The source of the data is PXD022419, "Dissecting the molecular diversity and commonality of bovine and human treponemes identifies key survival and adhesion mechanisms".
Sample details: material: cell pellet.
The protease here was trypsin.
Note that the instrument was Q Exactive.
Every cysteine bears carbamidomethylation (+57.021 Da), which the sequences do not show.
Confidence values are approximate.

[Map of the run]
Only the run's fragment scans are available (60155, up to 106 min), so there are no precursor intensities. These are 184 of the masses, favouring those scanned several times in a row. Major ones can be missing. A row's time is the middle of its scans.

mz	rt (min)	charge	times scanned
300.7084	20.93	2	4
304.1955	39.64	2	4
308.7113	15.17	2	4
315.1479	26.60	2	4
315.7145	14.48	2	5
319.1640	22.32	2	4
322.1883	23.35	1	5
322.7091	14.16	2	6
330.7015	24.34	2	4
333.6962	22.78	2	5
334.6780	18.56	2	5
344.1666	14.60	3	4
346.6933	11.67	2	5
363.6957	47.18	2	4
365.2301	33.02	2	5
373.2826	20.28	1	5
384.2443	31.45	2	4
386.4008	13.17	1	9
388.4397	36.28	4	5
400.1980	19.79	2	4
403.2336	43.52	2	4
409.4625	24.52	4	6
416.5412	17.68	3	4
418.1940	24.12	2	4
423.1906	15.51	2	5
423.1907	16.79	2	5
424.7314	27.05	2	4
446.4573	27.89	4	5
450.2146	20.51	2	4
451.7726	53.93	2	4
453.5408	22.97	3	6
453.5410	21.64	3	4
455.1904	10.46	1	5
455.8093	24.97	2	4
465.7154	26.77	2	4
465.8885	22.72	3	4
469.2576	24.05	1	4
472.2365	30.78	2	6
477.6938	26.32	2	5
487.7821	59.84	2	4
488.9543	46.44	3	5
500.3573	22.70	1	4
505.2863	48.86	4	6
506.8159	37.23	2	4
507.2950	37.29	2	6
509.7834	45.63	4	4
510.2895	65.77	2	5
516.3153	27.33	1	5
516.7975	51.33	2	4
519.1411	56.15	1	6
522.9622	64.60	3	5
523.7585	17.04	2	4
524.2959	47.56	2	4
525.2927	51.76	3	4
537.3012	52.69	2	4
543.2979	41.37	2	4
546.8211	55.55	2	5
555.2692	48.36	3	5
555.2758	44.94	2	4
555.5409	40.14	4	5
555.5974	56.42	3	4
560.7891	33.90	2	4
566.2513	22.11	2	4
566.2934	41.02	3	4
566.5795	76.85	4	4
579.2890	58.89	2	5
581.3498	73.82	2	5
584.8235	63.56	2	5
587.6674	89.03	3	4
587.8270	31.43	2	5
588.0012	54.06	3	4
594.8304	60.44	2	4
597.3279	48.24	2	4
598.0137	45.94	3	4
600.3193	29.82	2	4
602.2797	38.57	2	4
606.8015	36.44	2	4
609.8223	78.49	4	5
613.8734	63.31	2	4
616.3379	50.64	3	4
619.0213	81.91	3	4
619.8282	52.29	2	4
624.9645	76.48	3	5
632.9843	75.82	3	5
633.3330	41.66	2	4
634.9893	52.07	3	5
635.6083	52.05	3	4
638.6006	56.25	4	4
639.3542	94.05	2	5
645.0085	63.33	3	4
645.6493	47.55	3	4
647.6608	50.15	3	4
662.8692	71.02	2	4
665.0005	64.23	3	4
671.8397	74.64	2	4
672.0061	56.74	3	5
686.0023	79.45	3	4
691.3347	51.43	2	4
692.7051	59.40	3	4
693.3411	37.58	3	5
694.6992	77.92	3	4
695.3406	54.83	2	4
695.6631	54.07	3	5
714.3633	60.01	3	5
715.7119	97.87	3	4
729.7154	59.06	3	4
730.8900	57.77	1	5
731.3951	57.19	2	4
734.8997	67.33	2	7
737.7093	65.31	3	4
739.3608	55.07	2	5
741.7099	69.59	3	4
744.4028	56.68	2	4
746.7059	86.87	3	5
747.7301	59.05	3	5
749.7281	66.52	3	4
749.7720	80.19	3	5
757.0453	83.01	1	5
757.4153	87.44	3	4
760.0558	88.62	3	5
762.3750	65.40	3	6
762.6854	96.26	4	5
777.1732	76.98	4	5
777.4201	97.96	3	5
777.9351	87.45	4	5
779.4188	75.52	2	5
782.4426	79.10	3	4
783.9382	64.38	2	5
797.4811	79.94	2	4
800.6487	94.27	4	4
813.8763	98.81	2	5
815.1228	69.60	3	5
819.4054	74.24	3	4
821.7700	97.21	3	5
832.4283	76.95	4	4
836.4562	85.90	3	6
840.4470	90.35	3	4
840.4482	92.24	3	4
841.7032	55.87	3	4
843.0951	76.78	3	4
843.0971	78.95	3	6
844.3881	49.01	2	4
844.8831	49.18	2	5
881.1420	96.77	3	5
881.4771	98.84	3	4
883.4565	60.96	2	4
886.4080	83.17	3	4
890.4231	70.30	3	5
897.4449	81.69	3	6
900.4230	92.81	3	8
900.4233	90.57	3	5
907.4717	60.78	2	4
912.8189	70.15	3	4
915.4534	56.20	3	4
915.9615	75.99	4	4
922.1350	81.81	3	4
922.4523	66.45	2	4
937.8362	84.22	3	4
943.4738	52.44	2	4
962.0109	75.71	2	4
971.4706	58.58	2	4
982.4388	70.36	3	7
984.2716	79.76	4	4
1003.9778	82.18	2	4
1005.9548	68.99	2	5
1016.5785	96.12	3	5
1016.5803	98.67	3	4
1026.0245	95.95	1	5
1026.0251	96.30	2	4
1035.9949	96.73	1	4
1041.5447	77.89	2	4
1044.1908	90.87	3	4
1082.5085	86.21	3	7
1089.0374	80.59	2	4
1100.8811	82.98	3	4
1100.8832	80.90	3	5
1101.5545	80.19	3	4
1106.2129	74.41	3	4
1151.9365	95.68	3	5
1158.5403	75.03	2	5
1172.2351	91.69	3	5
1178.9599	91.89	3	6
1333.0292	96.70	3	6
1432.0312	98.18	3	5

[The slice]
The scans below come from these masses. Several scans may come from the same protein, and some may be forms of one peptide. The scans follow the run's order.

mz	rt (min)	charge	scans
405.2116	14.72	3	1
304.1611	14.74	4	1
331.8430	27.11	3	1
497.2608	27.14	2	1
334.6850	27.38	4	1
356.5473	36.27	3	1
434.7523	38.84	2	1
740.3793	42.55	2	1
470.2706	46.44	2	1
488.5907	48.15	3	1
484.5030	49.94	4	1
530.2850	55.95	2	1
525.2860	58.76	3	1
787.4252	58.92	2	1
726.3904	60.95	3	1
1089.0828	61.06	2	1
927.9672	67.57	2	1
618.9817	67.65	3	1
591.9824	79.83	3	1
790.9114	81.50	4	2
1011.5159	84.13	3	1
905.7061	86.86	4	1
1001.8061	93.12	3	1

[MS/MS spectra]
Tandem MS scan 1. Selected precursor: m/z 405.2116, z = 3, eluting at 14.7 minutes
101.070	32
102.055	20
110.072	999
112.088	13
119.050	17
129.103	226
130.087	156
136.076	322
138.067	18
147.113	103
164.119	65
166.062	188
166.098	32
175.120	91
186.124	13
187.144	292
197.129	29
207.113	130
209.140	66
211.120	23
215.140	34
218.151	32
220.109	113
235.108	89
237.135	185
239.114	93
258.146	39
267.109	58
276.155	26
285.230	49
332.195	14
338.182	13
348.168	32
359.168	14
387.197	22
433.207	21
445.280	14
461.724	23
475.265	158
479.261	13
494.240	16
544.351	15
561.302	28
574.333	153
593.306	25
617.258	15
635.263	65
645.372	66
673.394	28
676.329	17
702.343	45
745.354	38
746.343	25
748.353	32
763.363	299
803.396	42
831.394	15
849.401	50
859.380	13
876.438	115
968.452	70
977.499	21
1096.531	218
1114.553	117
Candidate peptides: {"VHTLSDREEK": 0.99}
Fragment annotation: 102.055 = immonium E, 110.072 = immonium H, 112.088 = immonium R-NH3, 129.103 = y1-H2O, 130.087 = y1-NH3, 147.113 = y1, 187.144 = int. TL-CO, 197.129 = int. TL-H2O, 209.140 = a2, 211.120 = int. HT-CO, 215.140 = int. TL, 237.135 = b2, 239.114 = int. HT, 258.146 = y2-H2O, 276.155 = y2, 338.182 = b3, 359.168 = int. SDR, 561.302 = y4, 676.329 = y5, 745.354 = y6-H2O, 746.343 = y6-NH3, 763.363 = y6, 876.438 = y7, 977.499 = y8, 1096.531 = y9-H2O, 1114.553 = y9
Likely co-fragmented peptide: HEVLNAK, charge 2, m/z 405.73; its peaks: 218.151 = y2, 267.109 = b2, 332.195 = y3, 445.280 = y4, 479.261 = b4, 544.351 = y5, 593.306 = b5, 673.394 = y6

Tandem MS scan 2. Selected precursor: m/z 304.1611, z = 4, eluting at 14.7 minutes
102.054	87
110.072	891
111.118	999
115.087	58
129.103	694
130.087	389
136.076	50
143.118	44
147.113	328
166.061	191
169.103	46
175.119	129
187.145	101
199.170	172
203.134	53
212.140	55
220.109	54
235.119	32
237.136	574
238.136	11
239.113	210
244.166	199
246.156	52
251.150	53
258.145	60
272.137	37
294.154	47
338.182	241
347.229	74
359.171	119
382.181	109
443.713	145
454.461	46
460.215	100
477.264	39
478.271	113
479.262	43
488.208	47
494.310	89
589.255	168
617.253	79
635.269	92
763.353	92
The same neutral mass as scan 1, in a different charge state and at about the same time. The peaks in common include that scan's b2, b3, y1 and y6.
Candidate peptides: {"VHTLSDREEK": 0.90}
Fragment annotation: 102.054 = immonium E, 110.072 = immonium H, 129.103 = y1-H2O, 130.087 = y1-NH3, 147.113 = y1, 237.136 = b2, 258.145 = y2-H2O, 338.182 = b3, 382.181 = y6(2+), 488.208 = int. SDRE, 763.353 = y6

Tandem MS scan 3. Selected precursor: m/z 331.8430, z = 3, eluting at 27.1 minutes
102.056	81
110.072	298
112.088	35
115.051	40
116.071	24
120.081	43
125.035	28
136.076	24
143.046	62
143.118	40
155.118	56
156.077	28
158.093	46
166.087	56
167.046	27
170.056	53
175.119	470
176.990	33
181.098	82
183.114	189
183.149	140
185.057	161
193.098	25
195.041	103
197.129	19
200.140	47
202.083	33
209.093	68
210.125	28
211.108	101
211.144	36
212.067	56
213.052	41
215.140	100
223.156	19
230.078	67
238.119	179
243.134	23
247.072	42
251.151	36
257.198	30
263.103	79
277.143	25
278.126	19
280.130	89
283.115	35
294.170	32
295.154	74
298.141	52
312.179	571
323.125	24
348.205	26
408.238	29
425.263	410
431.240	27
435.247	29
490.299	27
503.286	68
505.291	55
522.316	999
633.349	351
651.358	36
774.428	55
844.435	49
Candidate peptides: {"DNLEPLHR": 0.99}
Fragment annotation: 102.056 = immonium E, 110.072 = immonium H, 112.088 = immonium R-NH3, 158.093 = y1-NH3, 175.119 = y1, 183.149 = int. PL-CO, 202.083 = a2, 211.144 = int. PL, 212.067 = b2-H2O, 213.052 = b2-NH3, 215.140 = int. LE-CO, 223.156 = int. LH-CO, 230.078 = b2, 243.134 = int. LE, 251.151 = int. LH, 294.170 = y2-H2O, 295.154 = y2-NH3, 312.179 = y2, 348.205 = int. PLH, 408.238 = y3-NH3, 425.263 = y3, 505.291 = y4-NH3, 522.316 = y4, 633.349 = y5-H2O, 651.358 = y5

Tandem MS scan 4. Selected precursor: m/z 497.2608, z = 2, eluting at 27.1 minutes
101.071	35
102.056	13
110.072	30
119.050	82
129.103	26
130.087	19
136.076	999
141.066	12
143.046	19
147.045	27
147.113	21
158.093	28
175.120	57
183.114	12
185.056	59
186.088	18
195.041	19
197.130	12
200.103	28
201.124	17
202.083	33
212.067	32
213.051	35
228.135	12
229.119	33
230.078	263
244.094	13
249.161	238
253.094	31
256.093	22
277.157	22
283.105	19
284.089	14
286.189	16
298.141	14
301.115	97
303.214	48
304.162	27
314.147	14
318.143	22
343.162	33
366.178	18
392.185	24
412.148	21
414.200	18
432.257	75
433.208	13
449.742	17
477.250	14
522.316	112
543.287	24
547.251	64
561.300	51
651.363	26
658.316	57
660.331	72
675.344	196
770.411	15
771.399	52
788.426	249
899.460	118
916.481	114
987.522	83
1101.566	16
Same neutral mass as scan 3, in a different charge state and at about the same time. The peaks in common include scan 3's b2, y1, y4 and y5.
Candidate peptides: {"DNLEPLHR": 0.98}
Fragment annotation: 102.056 = immonium E, 110.072 = immonium H, 158.093 = y1-NH3, 175.120 = y1, 202.083 = a2, 212.067 = b2-H2O, 213.051 = b2-NH3, 230.078 = b2, 343.162 = b3, 522.316 = y4, 651.363 = y5
Likely co-fragmented peptide: YLDNAQLNEERK, charge 3, m/z 498.25; its peaks: 147.113 = y1, 277.157 = b2, 303.214 = y2, 392.185 = b3, 432.257 = y3, 561.300 = y4, 675.344 = y5, 788.426 = y6, 987.522 = y8, 1101.566 = y9

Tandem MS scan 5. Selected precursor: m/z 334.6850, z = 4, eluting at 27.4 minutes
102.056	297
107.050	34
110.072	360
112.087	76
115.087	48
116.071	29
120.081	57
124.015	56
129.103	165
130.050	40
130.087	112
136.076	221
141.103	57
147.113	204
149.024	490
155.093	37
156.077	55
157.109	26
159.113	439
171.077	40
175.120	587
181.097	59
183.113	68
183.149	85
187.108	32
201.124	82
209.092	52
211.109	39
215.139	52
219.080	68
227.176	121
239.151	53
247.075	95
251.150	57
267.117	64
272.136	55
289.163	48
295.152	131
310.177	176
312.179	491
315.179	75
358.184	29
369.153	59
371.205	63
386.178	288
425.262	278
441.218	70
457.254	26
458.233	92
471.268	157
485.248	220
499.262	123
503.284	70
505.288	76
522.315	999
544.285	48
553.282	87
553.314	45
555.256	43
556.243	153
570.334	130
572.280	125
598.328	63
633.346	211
Relative to scan 3, this peptide measures about 342.20 Da heavier. The peaks in common include scan 3's y1, y2, y3 and y4. Moved by the same mass: scan 3's b2 to 572.280 (b5 here).
Candidate peptides: {"SVRDNLEPLHR": 0.99}
Fragment annotation: 102.056 = immonium E, 110.072 = immonium H, 112.087 = immonium R-NH3, 157.109 = y1-H2O, 159.113 = a2, 175.120 = y1, 187.108 = b2, 251.150 = int. LH, 272.136 = int. RD, 295.152 = y2-NH3, 312.179 = y2, 371.205 = int. VRD, 386.178 = int. RDN, 425.262 = y3, 458.233 = b4, 485.248 = int. VRDN, 499.262 = int. RDNL, 505.288 = y4-NH3, 522.315 = y4, 544.285 = a5, 555.256 = b5-NH3, 572.280 = b5, 633.346 = y5-H2O

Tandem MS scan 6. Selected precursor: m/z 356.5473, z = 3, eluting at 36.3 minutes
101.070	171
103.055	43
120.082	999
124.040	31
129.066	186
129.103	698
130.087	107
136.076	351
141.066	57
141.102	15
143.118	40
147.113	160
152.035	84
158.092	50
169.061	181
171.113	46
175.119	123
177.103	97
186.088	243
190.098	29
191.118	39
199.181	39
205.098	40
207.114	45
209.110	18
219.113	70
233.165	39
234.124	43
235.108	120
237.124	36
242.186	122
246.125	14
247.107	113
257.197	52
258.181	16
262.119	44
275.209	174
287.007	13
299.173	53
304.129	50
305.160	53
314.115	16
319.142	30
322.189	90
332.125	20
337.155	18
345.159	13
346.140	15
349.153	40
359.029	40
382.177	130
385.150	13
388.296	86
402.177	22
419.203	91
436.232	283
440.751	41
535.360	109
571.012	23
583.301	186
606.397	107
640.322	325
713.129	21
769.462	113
Candidate peptides: {"LGQYAFLKK": 0.99}
Fragment annotation: 101.070 = immonium Q, 120.082 = immonium F, 129.103 = y1-H2O, 130.087 = y1-NH3, 136.076 = immonium Y, 143.118 = a2, 147.113 = y1, 171.113 = b2, 257.197 = y2-H2O, 258.181 = y2-NH3, 275.209 = y2, 299.173 = b3, 349.153 = int. GQY, 382.177 = int. YAF, 388.296 = y3, 440.751 = y7-NH3(2+), 535.360 = y4, 606.397 = y5, 769.462 = y6

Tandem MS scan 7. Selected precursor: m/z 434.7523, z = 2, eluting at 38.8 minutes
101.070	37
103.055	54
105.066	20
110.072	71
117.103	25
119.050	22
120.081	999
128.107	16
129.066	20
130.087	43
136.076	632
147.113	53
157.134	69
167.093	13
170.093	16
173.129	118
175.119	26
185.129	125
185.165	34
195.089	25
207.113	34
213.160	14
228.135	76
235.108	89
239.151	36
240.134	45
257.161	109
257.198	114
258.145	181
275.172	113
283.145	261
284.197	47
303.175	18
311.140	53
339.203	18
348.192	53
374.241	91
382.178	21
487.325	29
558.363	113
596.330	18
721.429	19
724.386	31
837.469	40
Candidate peptides: {"FYALVQK": 0.99}
Fragment annotation: 101.070 = immonium Q, 120.081 = immonium F, 130.087 = y1-NH3, 136.076 = immonium Y, 147.113 = y1, 157.134 = int. AL-CO, 185.129 = int. AL, 185.165 = int. LV-CO, 207.113 = int. YA-CO, 213.160 = int. LV, 228.135 = int. VQ, 235.108 = int. YA, 257.161 = y2-H2O, 258.145 = y2-NH3, 275.172 = y2, 283.145 = a2, 284.197 = int. ALV, 311.140 = b2, 348.192 = int. YAL, 374.241 = y3, 382.178 = b3, 487.325 = y4, 558.363 = y5, 721.429 = y6

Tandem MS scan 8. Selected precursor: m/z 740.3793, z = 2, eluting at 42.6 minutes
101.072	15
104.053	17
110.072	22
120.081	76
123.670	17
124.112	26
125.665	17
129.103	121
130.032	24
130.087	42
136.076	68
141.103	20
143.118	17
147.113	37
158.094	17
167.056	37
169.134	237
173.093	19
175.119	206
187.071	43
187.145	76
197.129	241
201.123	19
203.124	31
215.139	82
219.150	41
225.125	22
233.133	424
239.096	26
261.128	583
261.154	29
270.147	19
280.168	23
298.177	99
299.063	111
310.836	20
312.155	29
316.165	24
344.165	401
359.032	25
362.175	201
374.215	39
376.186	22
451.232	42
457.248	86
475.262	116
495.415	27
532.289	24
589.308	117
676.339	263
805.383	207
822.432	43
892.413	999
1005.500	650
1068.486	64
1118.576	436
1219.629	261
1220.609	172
Candidate peptides: {"M[Oxidation]LTLLSESGGTAQR": 0.99}
Fragment annotation: 101.072 = immonium Q, 104.053 = immonium M, 158.094 = y1-NH3, 173.093 = int. TA, 175.119 = y1, 187.145 = int. LT-CO, 197.129 = b2-CH4SO, 201.123 = int. LS, 215.139 = int. LT, 233.133 = a2, 261.128 = b2, 298.177 = b3-CH4SO, 344.165 = b3-H2O, 362.175 = b3, 374.215 = y3, 457.248 = b4-H2O, 475.262 = b4, 532.289 = y5, 589.308 = y6, 676.339 = y7, 805.383 = y8, 892.413 = y9, 1005.500 = b10, 1118.576 = y11, 1219.629 = y12

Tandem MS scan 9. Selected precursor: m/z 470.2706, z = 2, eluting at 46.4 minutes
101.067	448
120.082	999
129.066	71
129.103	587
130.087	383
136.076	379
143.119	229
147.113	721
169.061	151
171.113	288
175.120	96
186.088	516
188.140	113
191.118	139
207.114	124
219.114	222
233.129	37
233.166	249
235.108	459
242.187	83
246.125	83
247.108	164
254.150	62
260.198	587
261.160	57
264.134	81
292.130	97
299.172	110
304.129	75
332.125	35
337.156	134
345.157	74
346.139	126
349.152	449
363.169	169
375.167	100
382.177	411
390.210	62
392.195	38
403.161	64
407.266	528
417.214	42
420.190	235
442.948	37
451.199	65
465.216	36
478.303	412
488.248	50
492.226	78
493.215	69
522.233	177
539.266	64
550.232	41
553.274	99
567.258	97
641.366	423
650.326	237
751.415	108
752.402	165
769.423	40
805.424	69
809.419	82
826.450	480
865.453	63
Against scan 6, this peptide measures about 128.09 Da lighter. Shared peaks include that scan's b2, b3 and y1. Shifted by that mass: scan 6's y3 to 260.198 (y2 here), y4 to 407.266 (y3 here), y5 to 478.303 (y4 here), y6 to 641.366 (y5 here).
Candidate peptides: {"LGQYAFLK": 0.99}
Fragment annotation: 120.082 = immonium F, 129.103 = y1-H2O, 130.087 = y1-NH3, 136.076 = immonium Y, 143.119 = a2, 147.113 = y1, 171.113 = b2, 186.088 = int. GQ, 191.118 = int. AF-CO, 207.114 = int. YA-CO, 219.114 = int. AF, 233.166 = int. FL-CO, 235.108 = int. YA, 242.187 = y2-H2O, 260.198 = y2, 261.160 = int. FL, 264.134 = int. QY-CO, 292.130 = int. QY, 299.172 = b3, 349.152 = int. GQY, 363.169 = int. QYA, 382.177 = int. YAF, 407.266 = y3, 420.190 = int. GQYA, 478.303 = y4, 641.366 = y5, 752.402 = y6-NH3, 769.423 = y6, 809.419 = y7-NH3, 826.450 = y7

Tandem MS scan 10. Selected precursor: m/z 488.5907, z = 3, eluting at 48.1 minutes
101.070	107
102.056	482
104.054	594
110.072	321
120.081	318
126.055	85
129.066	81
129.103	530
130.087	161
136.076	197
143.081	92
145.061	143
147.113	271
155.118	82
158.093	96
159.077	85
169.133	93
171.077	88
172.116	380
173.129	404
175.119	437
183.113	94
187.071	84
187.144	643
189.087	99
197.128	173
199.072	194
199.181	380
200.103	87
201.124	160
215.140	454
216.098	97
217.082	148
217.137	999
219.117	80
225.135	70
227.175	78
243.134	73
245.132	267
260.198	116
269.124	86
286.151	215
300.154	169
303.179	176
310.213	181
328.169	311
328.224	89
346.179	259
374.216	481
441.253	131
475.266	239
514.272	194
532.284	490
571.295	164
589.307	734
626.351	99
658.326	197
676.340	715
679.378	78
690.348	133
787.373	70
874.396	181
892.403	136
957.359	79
Compared with scan 8, this peptide measures about 15.99 Da lighter. The peaks in common include scan 8's y1, y3, y5, y6, y7 and y9. Shifted by that mass: scan 8's b2 to 245.132, b3 to 346.179.
Candidate peptides: {"MLTLLSESGGTAQR": 0.99}
Fragment annotation: 101.070 = immonium Q, 102.056 = immonium E, 104.054 = immonium M, 145.061 = int. SG, 158.093 = y1-NH3, 159.077 = int. GT, 173.129 = int. LS-CO, 175.119 = y1, 183.113 = int. LS-H2O, 187.144 = int. LT-CO, 189.087 = int. SE-CO, 197.128 = int. LT-H2O, 199.072 = int. SE-H2O, 199.181 = int. LL-CO, 200.103 = int. AQ, 201.124 = int. LS, 215.140 = int. LT, 216.098 = int. GGT, 217.082 = int. SE, 217.137 = a2, 227.175 = int. LL, 245.132 = b2, 286.151 = y2-NH3, 303.179 = y2, 310.213 = int. LTL-H2O, 328.169 = b3-H2O, 328.224 = int. LTL, 346.179 = b3, 374.216 = y3, 441.253 = b4-H2O, 475.266 = y4, 514.272 = y5-H2O, 532.284 = y5, 571.295 = y6-H2O, 589.307 = y6, 658.326 = y7-H2O, 676.340 = y7, 787.373 = y8-H2O, 874.396 = y9-H2O, 892.403 = y9

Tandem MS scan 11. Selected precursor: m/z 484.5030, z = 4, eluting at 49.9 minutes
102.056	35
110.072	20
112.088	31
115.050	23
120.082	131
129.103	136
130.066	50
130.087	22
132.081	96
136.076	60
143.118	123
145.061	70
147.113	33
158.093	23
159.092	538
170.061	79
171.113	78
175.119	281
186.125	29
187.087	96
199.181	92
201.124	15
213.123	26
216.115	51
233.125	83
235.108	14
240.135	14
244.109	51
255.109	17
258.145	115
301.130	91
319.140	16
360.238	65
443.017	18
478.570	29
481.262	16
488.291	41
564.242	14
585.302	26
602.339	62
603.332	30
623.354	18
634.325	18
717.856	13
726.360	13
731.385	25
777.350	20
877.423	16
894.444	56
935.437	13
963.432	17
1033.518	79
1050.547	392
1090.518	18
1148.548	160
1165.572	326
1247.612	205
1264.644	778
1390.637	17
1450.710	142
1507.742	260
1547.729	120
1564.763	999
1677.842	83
Candidate peptides: {"SGLLGGWVDRYENQGKR": 0.99}
Fragment annotation: 102.056 = immonium E, 112.088 = immonium R-NH3, 115.050 = int. GG, 136.076 = immonium Y, 143.118 = int. GL-CO, 145.061 = b2, 158.093 = y1-NH3, 159.092 = immonium W, 171.113 = int. GL, 175.119 = y1, 186.125 = int. GK, 216.115 = int. GW-CO, 240.135 = b3-H2O, 244.109 = int. GW, 258.145 = b3, 301.130 = int. GGW, 360.238 = y3, 488.291 = y4, 564.242 = int. DRYE, 585.302 = y5-NH3, 602.339 = y5, 731.385 = y6, 877.423 = y7-NH3, 894.444 = y7, 1033.518 = y8-NH3, 1050.547 = y8, 1148.548 = y9-NH3, 1165.572 = y9, 1247.612 = y10-NH3, 1264.644 = y10, 1450.710 = y11, 1507.742 = y12, 1547.729 = y13-NH3, 1564.763 = y13, 1677.842 = y14

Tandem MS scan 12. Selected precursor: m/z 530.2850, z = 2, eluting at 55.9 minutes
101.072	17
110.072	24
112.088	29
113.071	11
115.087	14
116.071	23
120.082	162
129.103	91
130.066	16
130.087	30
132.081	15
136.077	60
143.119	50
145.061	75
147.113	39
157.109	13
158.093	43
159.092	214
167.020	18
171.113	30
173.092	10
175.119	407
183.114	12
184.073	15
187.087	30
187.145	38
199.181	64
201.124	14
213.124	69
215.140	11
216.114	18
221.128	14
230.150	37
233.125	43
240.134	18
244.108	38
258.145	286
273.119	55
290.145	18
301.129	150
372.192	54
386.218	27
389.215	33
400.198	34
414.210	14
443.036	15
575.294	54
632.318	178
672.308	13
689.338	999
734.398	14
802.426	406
Compared with scan 11, this peptide measures about 875.43 Da lighter. Shared peaks include that scan's b2, b3 and y1. Shifted by that mass: that scan's y9 to 290.145 (y2 here), y10 to 389.215 (y3 here), y11 to 575.294 (y4 here), y12 to 632.318 (y5 here), y13 to 689.338 (y6 here).
Candidate peptides: {"SGLLGGWVDR": 0.99}
Fragment annotation: 112.088 = immonium R-NH3, 143.119 = int. GL-CO, 145.061 = b2, 157.109 = y1-H2O, 158.093 = y1-NH3, 159.092 = immonium W, 171.113 = int. GL, 175.119 = y1, 216.114 = int. GW-CO, 230.150 = a3, 240.134 = b3-H2O, 244.108 = int. GW, 258.145 = b3, 273.119 = y2-NH3, 290.145 = y2, 301.129 = int. GGW, 372.192 = y3-NH3, 389.215 = y3, 400.198 = int. GGWV, 575.294 = y4, 632.318 = y5, 672.308 = y6-NH3, 689.338 = y6, 802.426 = y7

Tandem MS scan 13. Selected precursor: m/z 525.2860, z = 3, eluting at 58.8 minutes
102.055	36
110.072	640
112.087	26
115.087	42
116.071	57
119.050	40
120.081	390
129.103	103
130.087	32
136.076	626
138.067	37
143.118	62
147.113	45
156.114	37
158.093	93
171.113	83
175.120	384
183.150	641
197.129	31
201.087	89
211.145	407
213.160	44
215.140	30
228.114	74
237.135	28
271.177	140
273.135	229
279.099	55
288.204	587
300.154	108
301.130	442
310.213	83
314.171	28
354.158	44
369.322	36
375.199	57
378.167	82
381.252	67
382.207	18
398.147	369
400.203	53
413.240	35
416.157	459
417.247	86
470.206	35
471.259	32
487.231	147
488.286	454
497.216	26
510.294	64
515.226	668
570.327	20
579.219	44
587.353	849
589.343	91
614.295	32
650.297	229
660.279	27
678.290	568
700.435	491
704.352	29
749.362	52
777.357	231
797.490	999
Candidate peptides: {"HYDVYVPLVAEIR": 0.99}
Fragment annotation: 102.055 = immonium E, 110.072 = immonium H, 112.087 = immonium R-NH3, 136.076 = immonium Y, 143.118 = int. VA-CO, 158.093 = y1-NH3, 171.113 = int. VA, 175.120 = y1, 183.150 = int. PL-CO, 197.129 = int. VP, 201.087 = int. AE, 211.145 = int. PL, 213.160 = int. LV, 271.177 = y2-NH3, 273.135 = a2, 279.099 = int. YD, 288.204 = y2, 300.154 = int. VAE, 301.130 = b2, 310.213 = int. VPL, 314.171 = int. AEI, 378.167 = int. YDV, 381.252 = int. PLVA, 398.147 = b3-H2O, 413.240 = int. LVAE, 416.157 = b3, 417.247 = y3, 471.259 = y4-NH3, 487.231 = a4, 488.286 = y4, 497.216 = b4-H2O, 510.294 = int. PLVAE, 515.226 = b4, 570.327 = y5-NH3, 587.353 = y5, 650.297 = a5, 660.279 = b5-H2O, 678.290 = b5, 700.435 = y6, 749.362 = a6, 777.357 = b6, 797.490 = y7

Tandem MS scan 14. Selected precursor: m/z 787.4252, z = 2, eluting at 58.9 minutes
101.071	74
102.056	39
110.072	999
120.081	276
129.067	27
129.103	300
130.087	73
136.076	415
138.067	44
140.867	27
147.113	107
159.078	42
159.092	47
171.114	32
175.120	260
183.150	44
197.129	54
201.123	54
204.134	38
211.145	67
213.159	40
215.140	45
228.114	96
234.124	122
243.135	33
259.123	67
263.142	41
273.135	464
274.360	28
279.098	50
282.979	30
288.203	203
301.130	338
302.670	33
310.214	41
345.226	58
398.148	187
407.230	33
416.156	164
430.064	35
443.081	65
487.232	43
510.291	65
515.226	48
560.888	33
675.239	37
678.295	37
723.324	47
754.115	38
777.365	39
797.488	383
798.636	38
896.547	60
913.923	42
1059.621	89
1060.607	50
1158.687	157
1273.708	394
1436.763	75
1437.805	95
Same neutral mass as scan 13, in a different charge state and at about the same time. The peaks in common include scan 13's b2, b3, b4, b5, b6, y1, y2 and y7.
Candidate peptides: {"HYDVYVPLVAEIR": 0.99}
Fragment annotation: 102.056 = immonium E, 110.072 = immonium H, 136.076 = immonium Y, 171.114 = int. VA, 175.120 = y1, 183.150 = int. PL-CO, 197.129 = int. VP, 211.145 = int. PL, 213.159 = int. LV, 215.140 = int. EI-CO, 243.135 = int. EI, 273.135 = a2, 279.098 = int. YD, 288.203 = y2, 301.130 = b2, 310.214 = int. VPL, 398.148 = b3-H2O, 416.156 = b3, 487.232 = a4, 510.291 = int. PLVAE, 515.226 = b4, 678.295 = b5, 777.365 = b6, 797.488 = y7, 896.547 = y8, 1059.621 = y9, 1158.687 = y10, 1273.708 = y11, 1436.763 = y12

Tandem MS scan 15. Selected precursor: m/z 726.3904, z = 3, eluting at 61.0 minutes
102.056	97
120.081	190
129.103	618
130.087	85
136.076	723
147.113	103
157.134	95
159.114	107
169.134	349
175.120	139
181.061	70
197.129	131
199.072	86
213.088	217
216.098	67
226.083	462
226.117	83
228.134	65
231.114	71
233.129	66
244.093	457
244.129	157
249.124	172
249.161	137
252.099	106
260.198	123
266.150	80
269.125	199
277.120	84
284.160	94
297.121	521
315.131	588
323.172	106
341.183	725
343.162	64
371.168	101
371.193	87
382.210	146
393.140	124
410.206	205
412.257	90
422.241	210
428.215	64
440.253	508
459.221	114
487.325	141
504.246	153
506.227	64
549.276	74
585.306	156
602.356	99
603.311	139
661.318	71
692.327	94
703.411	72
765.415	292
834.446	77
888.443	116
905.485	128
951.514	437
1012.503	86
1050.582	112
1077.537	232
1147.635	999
Candidate peptides: {"ENALYPDKVPVSVYDNLIK": 0.99}
Fragment annotation: 102.056 = a1, 129.103 = y1-H2O, 130.087 = y1-NH3, 136.076 = immonium Y, 147.113 = y1, 169.134 = int. VP-CO, 197.129 = int. VP, 213.088 = int. PD, 216.098 = a2, 226.083 = b2-H2O, 228.134 = int. NL, 244.093 = b2, 244.129 = int. DK, 260.198 = y2, 266.150 = int. PVS-H2O, 284.160 = int. PVS, 297.121 = b3-H2O, 315.131 = b3, 341.183 = int. PDK, 343.162 = int. DNL, 393.140 = int. YDN, 410.206 = b4-H2O, 428.215 = b4, 440.253 = int. PDKV, 487.325 = y4, 504.246 = int. YPDK, 506.227 = int. YDNL, 602.356 = y5, 661.318 = int. PVSVYD, 765.415 = y6, 951.514 = y8, 1012.503 = b9-H2O, 1050.582 = y9, 1147.635 = y10
Likely co-fragmented peptide: EFVGDAMSLVTQR, charge 2, m/z 726.86; its peaks: 175.120 = y1, 277.120 = b2, 703.411 = y6, 834.446 = y7, 905.485 = y8, 1077.537 = y10

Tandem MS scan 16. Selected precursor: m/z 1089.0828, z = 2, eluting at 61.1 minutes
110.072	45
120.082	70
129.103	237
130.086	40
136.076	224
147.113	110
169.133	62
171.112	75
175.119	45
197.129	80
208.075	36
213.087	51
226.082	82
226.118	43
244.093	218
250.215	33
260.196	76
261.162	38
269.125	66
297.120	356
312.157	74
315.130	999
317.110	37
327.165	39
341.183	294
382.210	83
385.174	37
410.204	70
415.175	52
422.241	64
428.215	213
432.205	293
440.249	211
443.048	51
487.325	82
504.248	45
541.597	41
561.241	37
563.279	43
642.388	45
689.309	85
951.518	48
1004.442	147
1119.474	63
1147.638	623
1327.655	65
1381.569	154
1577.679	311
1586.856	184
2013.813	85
The same neutral mass as scan 15, in a different charge state and at about the same time. Recurring here: scan 15's b2, b3, b4, y1, y2, y4, y8 and y10.
Candidate peptides: {"ENALYPDKVPVSVYDNLIK": 0.99}
Fragment annotation: 129.103 = y1-H2O, 130.086 = y1-NH3, 136.076 = immonium Y, 147.113 = y1, 169.133 = int. VP-CO, 197.129 = int. VP, 213.087 = int. PD, 226.082 = b2-H2O, 244.093 = b2, 260.196 = y2, 297.120 = b3-H2O, 315.130 = b3, 341.183 = int. PDK, 410.204 = b4-H2O, 428.215 = b4, 440.249 = int. PDKV, 487.325 = y4, 504.248 = int. YPDK, 951.518 = y8, 1147.638 = y10

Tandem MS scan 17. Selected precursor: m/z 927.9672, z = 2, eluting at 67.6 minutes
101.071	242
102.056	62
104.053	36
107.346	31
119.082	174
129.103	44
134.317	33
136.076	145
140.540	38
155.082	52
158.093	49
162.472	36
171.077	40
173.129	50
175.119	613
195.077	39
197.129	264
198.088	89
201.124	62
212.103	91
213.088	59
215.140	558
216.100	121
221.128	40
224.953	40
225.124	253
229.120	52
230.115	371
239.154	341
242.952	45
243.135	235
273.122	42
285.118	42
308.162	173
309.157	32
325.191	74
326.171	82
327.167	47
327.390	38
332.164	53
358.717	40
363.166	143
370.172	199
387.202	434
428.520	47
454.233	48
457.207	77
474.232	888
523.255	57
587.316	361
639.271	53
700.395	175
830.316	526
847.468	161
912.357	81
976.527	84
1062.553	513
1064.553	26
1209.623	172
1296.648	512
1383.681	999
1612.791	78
Candidate peptides: {"ELTQSSFSQFLLSPDR": 0.99}
Fragment annotation: 101.071 = immonium Q, 102.056 = a1, 158.093 = y1-NH3, 173.129 = int. LS-CO, 175.119 = y1, 198.088 = int. QS-H2O, 201.124 = int. LS, 212.103 = int. TQ-H2O, 213.088 = int. PD, 215.140 = a2, 216.100 = int. QS, 225.124 = b2-H2O, 230.115 = int. TQ, 243.135 = b2, 273.122 = y2-NH3, 326.171 = b3-H2O, 363.166 = int. FSQ, 370.172 = y3-NH3, 387.202 = y3, 454.233 = b4-H2O, 457.207 = y4-NH3, 474.232 = y4, 587.316 = y5, 700.395 = y6, 847.468 = y7, 1062.553 = y9, 1209.623 = y10, 1296.648 = y11, 1383.681 = y12, 1612.791 = y14

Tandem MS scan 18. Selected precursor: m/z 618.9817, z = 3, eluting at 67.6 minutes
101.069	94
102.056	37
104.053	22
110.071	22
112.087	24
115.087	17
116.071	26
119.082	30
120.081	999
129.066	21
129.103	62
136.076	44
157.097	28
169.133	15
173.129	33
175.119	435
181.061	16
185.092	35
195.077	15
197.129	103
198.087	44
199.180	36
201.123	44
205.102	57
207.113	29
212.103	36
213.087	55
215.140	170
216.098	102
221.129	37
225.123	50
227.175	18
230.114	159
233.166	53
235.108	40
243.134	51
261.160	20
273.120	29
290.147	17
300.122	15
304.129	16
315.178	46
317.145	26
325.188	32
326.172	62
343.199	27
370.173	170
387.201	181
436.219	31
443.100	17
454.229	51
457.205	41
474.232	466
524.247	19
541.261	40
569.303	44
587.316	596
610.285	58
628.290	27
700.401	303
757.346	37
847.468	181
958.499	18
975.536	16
The same neutral mass as scan 17, in a different charge state and at about the same time. Shared peaks include that scan's b2, y1, y3, y4, y5, y6 and y7.
Candidate peptides: {"ELTQSSFSQFLLSPDR": 0.99}
Fragment annotation: 102.056 = a1, 112.087 = immonium R-NH3, 120.081 = immonium F, 157.097 = int. SP-CO, 173.129 = int. LS-CO, 175.119 = y1, 185.092 = int. SP, 198.087 = int. QS-H2O, 199.180 = int. LL-CO, 201.123 = int. LS, 207.113 = int. SF-CO, 212.103 = int. TQ-H2O, 213.087 = int. PD, 215.140 = a2, 216.098 = int. QS, 225.123 = b2-H2O, 227.175 = int. LL, 230.114 = int. TQ, 233.166 = int. FL-CO, 235.108 = int. SF, 243.134 = b2, 261.160 = int. FL, 273.120 = y2-NH3, 290.147 = y2, 300.122 = int. SPD, 317.145 = int. TQS, 325.188 = int. LTQ-H2O, 326.172 = b3-H2O, 343.199 = int. LTQ, 370.173 = y3-NH3, 387.201 = y3, 454.229 = b4-H2O, 457.205 = y4-NH3, 474.232 = y4, 541.261 = b5-H2O, 569.303 = y5-H2O, 587.316 = y5, 628.290 = b6-H2O, 700.401 = y6, 847.468 = y7, 958.499 = y8-NH3, 975.536 = y8

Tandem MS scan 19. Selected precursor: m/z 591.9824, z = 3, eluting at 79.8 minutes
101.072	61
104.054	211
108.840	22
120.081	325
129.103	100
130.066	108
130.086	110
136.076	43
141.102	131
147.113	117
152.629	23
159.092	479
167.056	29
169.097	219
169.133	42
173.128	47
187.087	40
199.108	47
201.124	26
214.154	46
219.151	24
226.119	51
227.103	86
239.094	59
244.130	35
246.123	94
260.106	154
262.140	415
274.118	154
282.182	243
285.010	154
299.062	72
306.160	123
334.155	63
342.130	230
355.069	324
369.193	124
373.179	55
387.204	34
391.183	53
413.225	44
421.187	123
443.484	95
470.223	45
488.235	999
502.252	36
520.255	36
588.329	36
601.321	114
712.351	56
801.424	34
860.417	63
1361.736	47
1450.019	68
Candidate peptides: {"LSWFVPALMQIPEDK": 0.99}
Fragment annotation: 101.072 = immonium Q, 104.054 = immonium M, 120.081 = immonium F, 129.103 = y1-H2O, 130.086 = y1-NH3, 141.102 = int. PA-CO, 147.113 = y1, 159.092 = immonium W, 169.097 = int. PA, 173.128 = a2, 187.087 = y3-H2O(2+), 199.108 = int. PE-CO, 201.124 = b2, 227.103 = int. PE, 244.130 = y2-H2O, 246.123 = int. SW-CO, 260.106 = int. MQ, 262.140 = y2, 274.118 = int. SW, 282.182 = int. PAL, 306.160 = int. WF-CO, 334.155 = int. WF, 342.130 = int. PED, 369.193 = b3-H2O, 387.204 = b3, 391.183 = y3, 413.225 = int. PALM, 421.187 = int. SWF, 470.223 = y4-H2O, 488.235 = y4, 520.255 = int. SWFV, 601.321 = y5, 712.351 = y6-NH3, 801.424 = b7, 860.417 = y7

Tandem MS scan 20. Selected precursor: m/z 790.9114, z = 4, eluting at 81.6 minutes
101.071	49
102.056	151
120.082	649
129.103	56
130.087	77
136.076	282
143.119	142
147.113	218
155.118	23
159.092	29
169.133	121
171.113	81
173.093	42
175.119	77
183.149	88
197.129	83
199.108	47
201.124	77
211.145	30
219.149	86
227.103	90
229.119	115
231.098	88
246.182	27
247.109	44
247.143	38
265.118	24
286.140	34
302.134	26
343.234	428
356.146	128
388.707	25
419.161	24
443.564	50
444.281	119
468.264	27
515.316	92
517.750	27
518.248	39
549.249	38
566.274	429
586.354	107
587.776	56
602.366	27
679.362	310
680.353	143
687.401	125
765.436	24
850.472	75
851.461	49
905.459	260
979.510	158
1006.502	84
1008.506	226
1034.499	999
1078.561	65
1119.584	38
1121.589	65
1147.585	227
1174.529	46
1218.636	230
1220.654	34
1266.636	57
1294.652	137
Candidate peptides: {"KHTEYTEAVDIITEALQPLGGEYVNTIR": 0.85}
Fragment annotation: 101.071 = immonium Q, 102.056 = immonium E, 136.076 = immonium Y, 175.119 = y1, 587.776 = b10(2+), 602.366 = y5, 765.436 = y6, 1008.506 = y9, 1121.589 = y10, 1174.529 = b10, 1218.636 = y11
Likely co-fragmented peptide: RFFDLPEEIFVEYTAATPVK, charge 3, m/z 791.41; its peaks: 147.113 = y1, 246.182 = y2, 343.234 = y3, 444.281 = y4, 515.316 = y5, 566.274 = b4, 586.354 = y6, 687.401 = y7, 979.510 = y9, 1034.499 = b8, 1294.652 = b10

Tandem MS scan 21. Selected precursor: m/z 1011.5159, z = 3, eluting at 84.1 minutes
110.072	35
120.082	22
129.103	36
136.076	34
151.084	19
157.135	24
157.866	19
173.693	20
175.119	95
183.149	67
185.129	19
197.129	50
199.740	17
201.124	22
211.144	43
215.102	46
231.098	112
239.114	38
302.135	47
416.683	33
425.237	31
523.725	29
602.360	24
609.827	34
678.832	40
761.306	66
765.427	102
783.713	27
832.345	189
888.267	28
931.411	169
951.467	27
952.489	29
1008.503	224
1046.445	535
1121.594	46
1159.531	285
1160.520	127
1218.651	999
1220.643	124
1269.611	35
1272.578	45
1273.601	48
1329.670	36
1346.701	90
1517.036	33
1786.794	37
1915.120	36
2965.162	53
Against scan 20, this peptide measures about 128.09 Da lighter. Shared peaks include scan 20's y1, y5, y6, y9, y10 and y11. Shifted by that mass, divided by the ion's charge: scan 20's b10 to 1046.445 (b9 here), b10(2+) to 523.725 (b9(2+) here).
Candidate peptides: {"HTEYTEAVDIITEALQPLGGEYVNTIR": 0.99}
Fragment annotation: 110.072 = immonium H, 136.076 = immonium Y, 157.135 = int. AL-CO, 175.119 = y1, 183.149 = int. PL-CO, 185.129 = int. AL, 211.144 = int. PL, 215.102 = int. VD, 231.098 = int. TE, 239.114 = b2, 302.135 = int. TEA, 416.683 = b7(2+), 523.725 = b9(2+), 602.360 = y5, 609.827 = y11(2+), 761.306 = b6, 765.427 = y6, 832.345 = b7, 931.411 = b8, 1008.503 = y9, 1046.445 = b9, 1121.594 = y10, 1159.531 = b10, 1218.651 = y11, 1329.670 = y12-NH3, 1346.701 = y12

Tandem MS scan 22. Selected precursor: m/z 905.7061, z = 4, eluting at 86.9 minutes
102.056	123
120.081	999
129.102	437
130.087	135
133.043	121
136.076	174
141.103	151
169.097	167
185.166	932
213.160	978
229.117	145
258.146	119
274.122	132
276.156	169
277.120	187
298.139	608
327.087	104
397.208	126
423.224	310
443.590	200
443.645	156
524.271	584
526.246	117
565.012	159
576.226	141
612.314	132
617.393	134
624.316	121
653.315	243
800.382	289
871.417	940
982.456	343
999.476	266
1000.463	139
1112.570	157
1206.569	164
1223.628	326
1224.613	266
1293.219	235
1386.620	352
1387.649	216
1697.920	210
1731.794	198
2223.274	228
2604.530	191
Candidate peptides: {"VLLYKDTFENPAEVESATLLNCLQAFETFEK": 0.90}
Fragment annotation: 102.056 = immonium E, 120.081 = immonium F, 129.102 = y1-H2O, 130.087 = y1-NH3, 133.043 = immonium C(cam), 136.076 = immonium Y, 141.103 = int. PA-CO, 169.097 = int. PA, 185.166 = a2, 213.160 = b2, 229.117 = int. EV, 258.146 = y2-H2O, 274.122 = int. CL, 276.156 = y2, 277.120 = int. FE, 298.139 = int. PAE, 397.208 = int. PAEV, 423.224 = y3, 524.271 = y4, 612.314 = b10(2+), 617.393 = b5, 653.315 = y5, 800.382 = y6, 871.417 = y7, 982.456 = y8-NH3, 999.476 = y8, 1112.570 = y9, 1223.628 = b10, 1386.620 = y11

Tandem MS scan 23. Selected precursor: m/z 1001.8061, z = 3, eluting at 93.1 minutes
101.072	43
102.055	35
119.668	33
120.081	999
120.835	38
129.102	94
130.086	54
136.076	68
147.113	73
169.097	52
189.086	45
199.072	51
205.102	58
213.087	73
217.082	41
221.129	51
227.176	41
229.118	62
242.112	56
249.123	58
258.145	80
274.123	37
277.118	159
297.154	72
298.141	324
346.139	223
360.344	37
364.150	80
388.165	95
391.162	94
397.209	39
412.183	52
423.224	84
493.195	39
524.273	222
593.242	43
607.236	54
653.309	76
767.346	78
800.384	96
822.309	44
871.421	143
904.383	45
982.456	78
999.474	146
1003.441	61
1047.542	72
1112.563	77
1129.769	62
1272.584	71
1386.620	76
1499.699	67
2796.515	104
Compared with scan 22, this peptide measures about 616.40 Da lighter. Shared peaks include scan 22's y3, y4, y5, y6, y7, y8 and y9. Shifted by that mass: that scan's b10 to 607.236 (b5 here).
Candidate peptides: {"DTFENPAEVESATLLNCLQAFETFEK": 0.99}
Fragment annotation: 101.072 = immonium Q, 102.055 = immonium E, 120.081 = immonium F, 129.102 = y1-H2O, 130.086 = y1-NH3, 147.113 = y1, 169.097 = int. PA, 189.086 = a2, 199.072 = b2-H2O, 217.082 = b2, 221.129 = int. TF-CO, 227.176 = int. LL, 229.118 = int. EV, 249.123 = int. TF, 258.145 = y2-H2O, 274.123 = int. CL, 277.118 = int. FE, 298.141 = int. PAE, 346.139 = b3-H2O, 364.150 = b3, 388.165 = int. LNC, 391.162 = int. FEN, 397.209 = int. PAEV, 412.183 = int. ENPA, 423.224 = y3, 493.195 = b4, 524.273 = y4, 607.236 = b5, 653.309 = y5, 800.384 = y6, 871.421 = y7, 982.456 = y8-NH3, 999.474 = y8, 1003.441 = b9, 1112.563 = y9, 1272.584 = y10

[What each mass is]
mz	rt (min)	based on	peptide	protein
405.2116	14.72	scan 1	VHTLSDREEK	pepF
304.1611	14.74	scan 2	VHTLSDREEK	pepF
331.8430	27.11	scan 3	DNLEPLHR	pepF
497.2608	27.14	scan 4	DNLEPLHR	pepF
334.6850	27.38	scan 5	SVRDNLEPLHR	pepF
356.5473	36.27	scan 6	LGQYAFLKK	pepF
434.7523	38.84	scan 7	FYALVQK	pepF
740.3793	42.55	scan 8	M[Oxidation]LTLLSESGGTAQR	pepF
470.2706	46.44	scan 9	LGQYAFLK	pepF
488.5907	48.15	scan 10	MLTLLSESGGTAQR	pepF
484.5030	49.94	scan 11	SGLLGGWVDRYENQGKR	pepF
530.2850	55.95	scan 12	SGLLGGWVDR	pepF
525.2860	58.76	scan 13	HYDVYVPLVAEIR	pepF
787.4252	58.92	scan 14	HYDVYVPLVAEIR	pepF
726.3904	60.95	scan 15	ENALYPDKVPVSVYDNLIK	pepF
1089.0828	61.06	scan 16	ENALYPDKVPVSVYDNLIK	pepF
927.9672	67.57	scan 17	ELTQSSFSQFLLSPDR	pepF
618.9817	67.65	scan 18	ELTQSSFSQFLLSPDR	pepF
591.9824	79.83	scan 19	LSWFVPALMQIPEDK	pepF
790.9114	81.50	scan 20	KHTEYTEAVDIITEALQPLGGEYVNTIR	pepF
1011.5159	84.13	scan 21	HTEYTEAVDIITEALQPLGGEYVNTIR	pepF
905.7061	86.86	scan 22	VLLYKDTFENPAEVESATLLNCLQAFETFEK	pepF
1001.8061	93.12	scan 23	DTFENPAEVESATLLNCLQAFETFEK	pepF

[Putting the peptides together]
- Scans 1, 2, 3, 4, 5, 6, 7, 8, 9, 10, 11, 12, 13, 14, 15, 16, 17, 18, 19, 20, 21, 22 and 23: 17 peptides of Oligopeptidase F (pepF, A0A0B7GXV6, Treponema phagedenis). These scans cover residues 43-73, 78-86, 113-127, 157-180, 203-218, 264-300 and 309-366 of its 610 residues.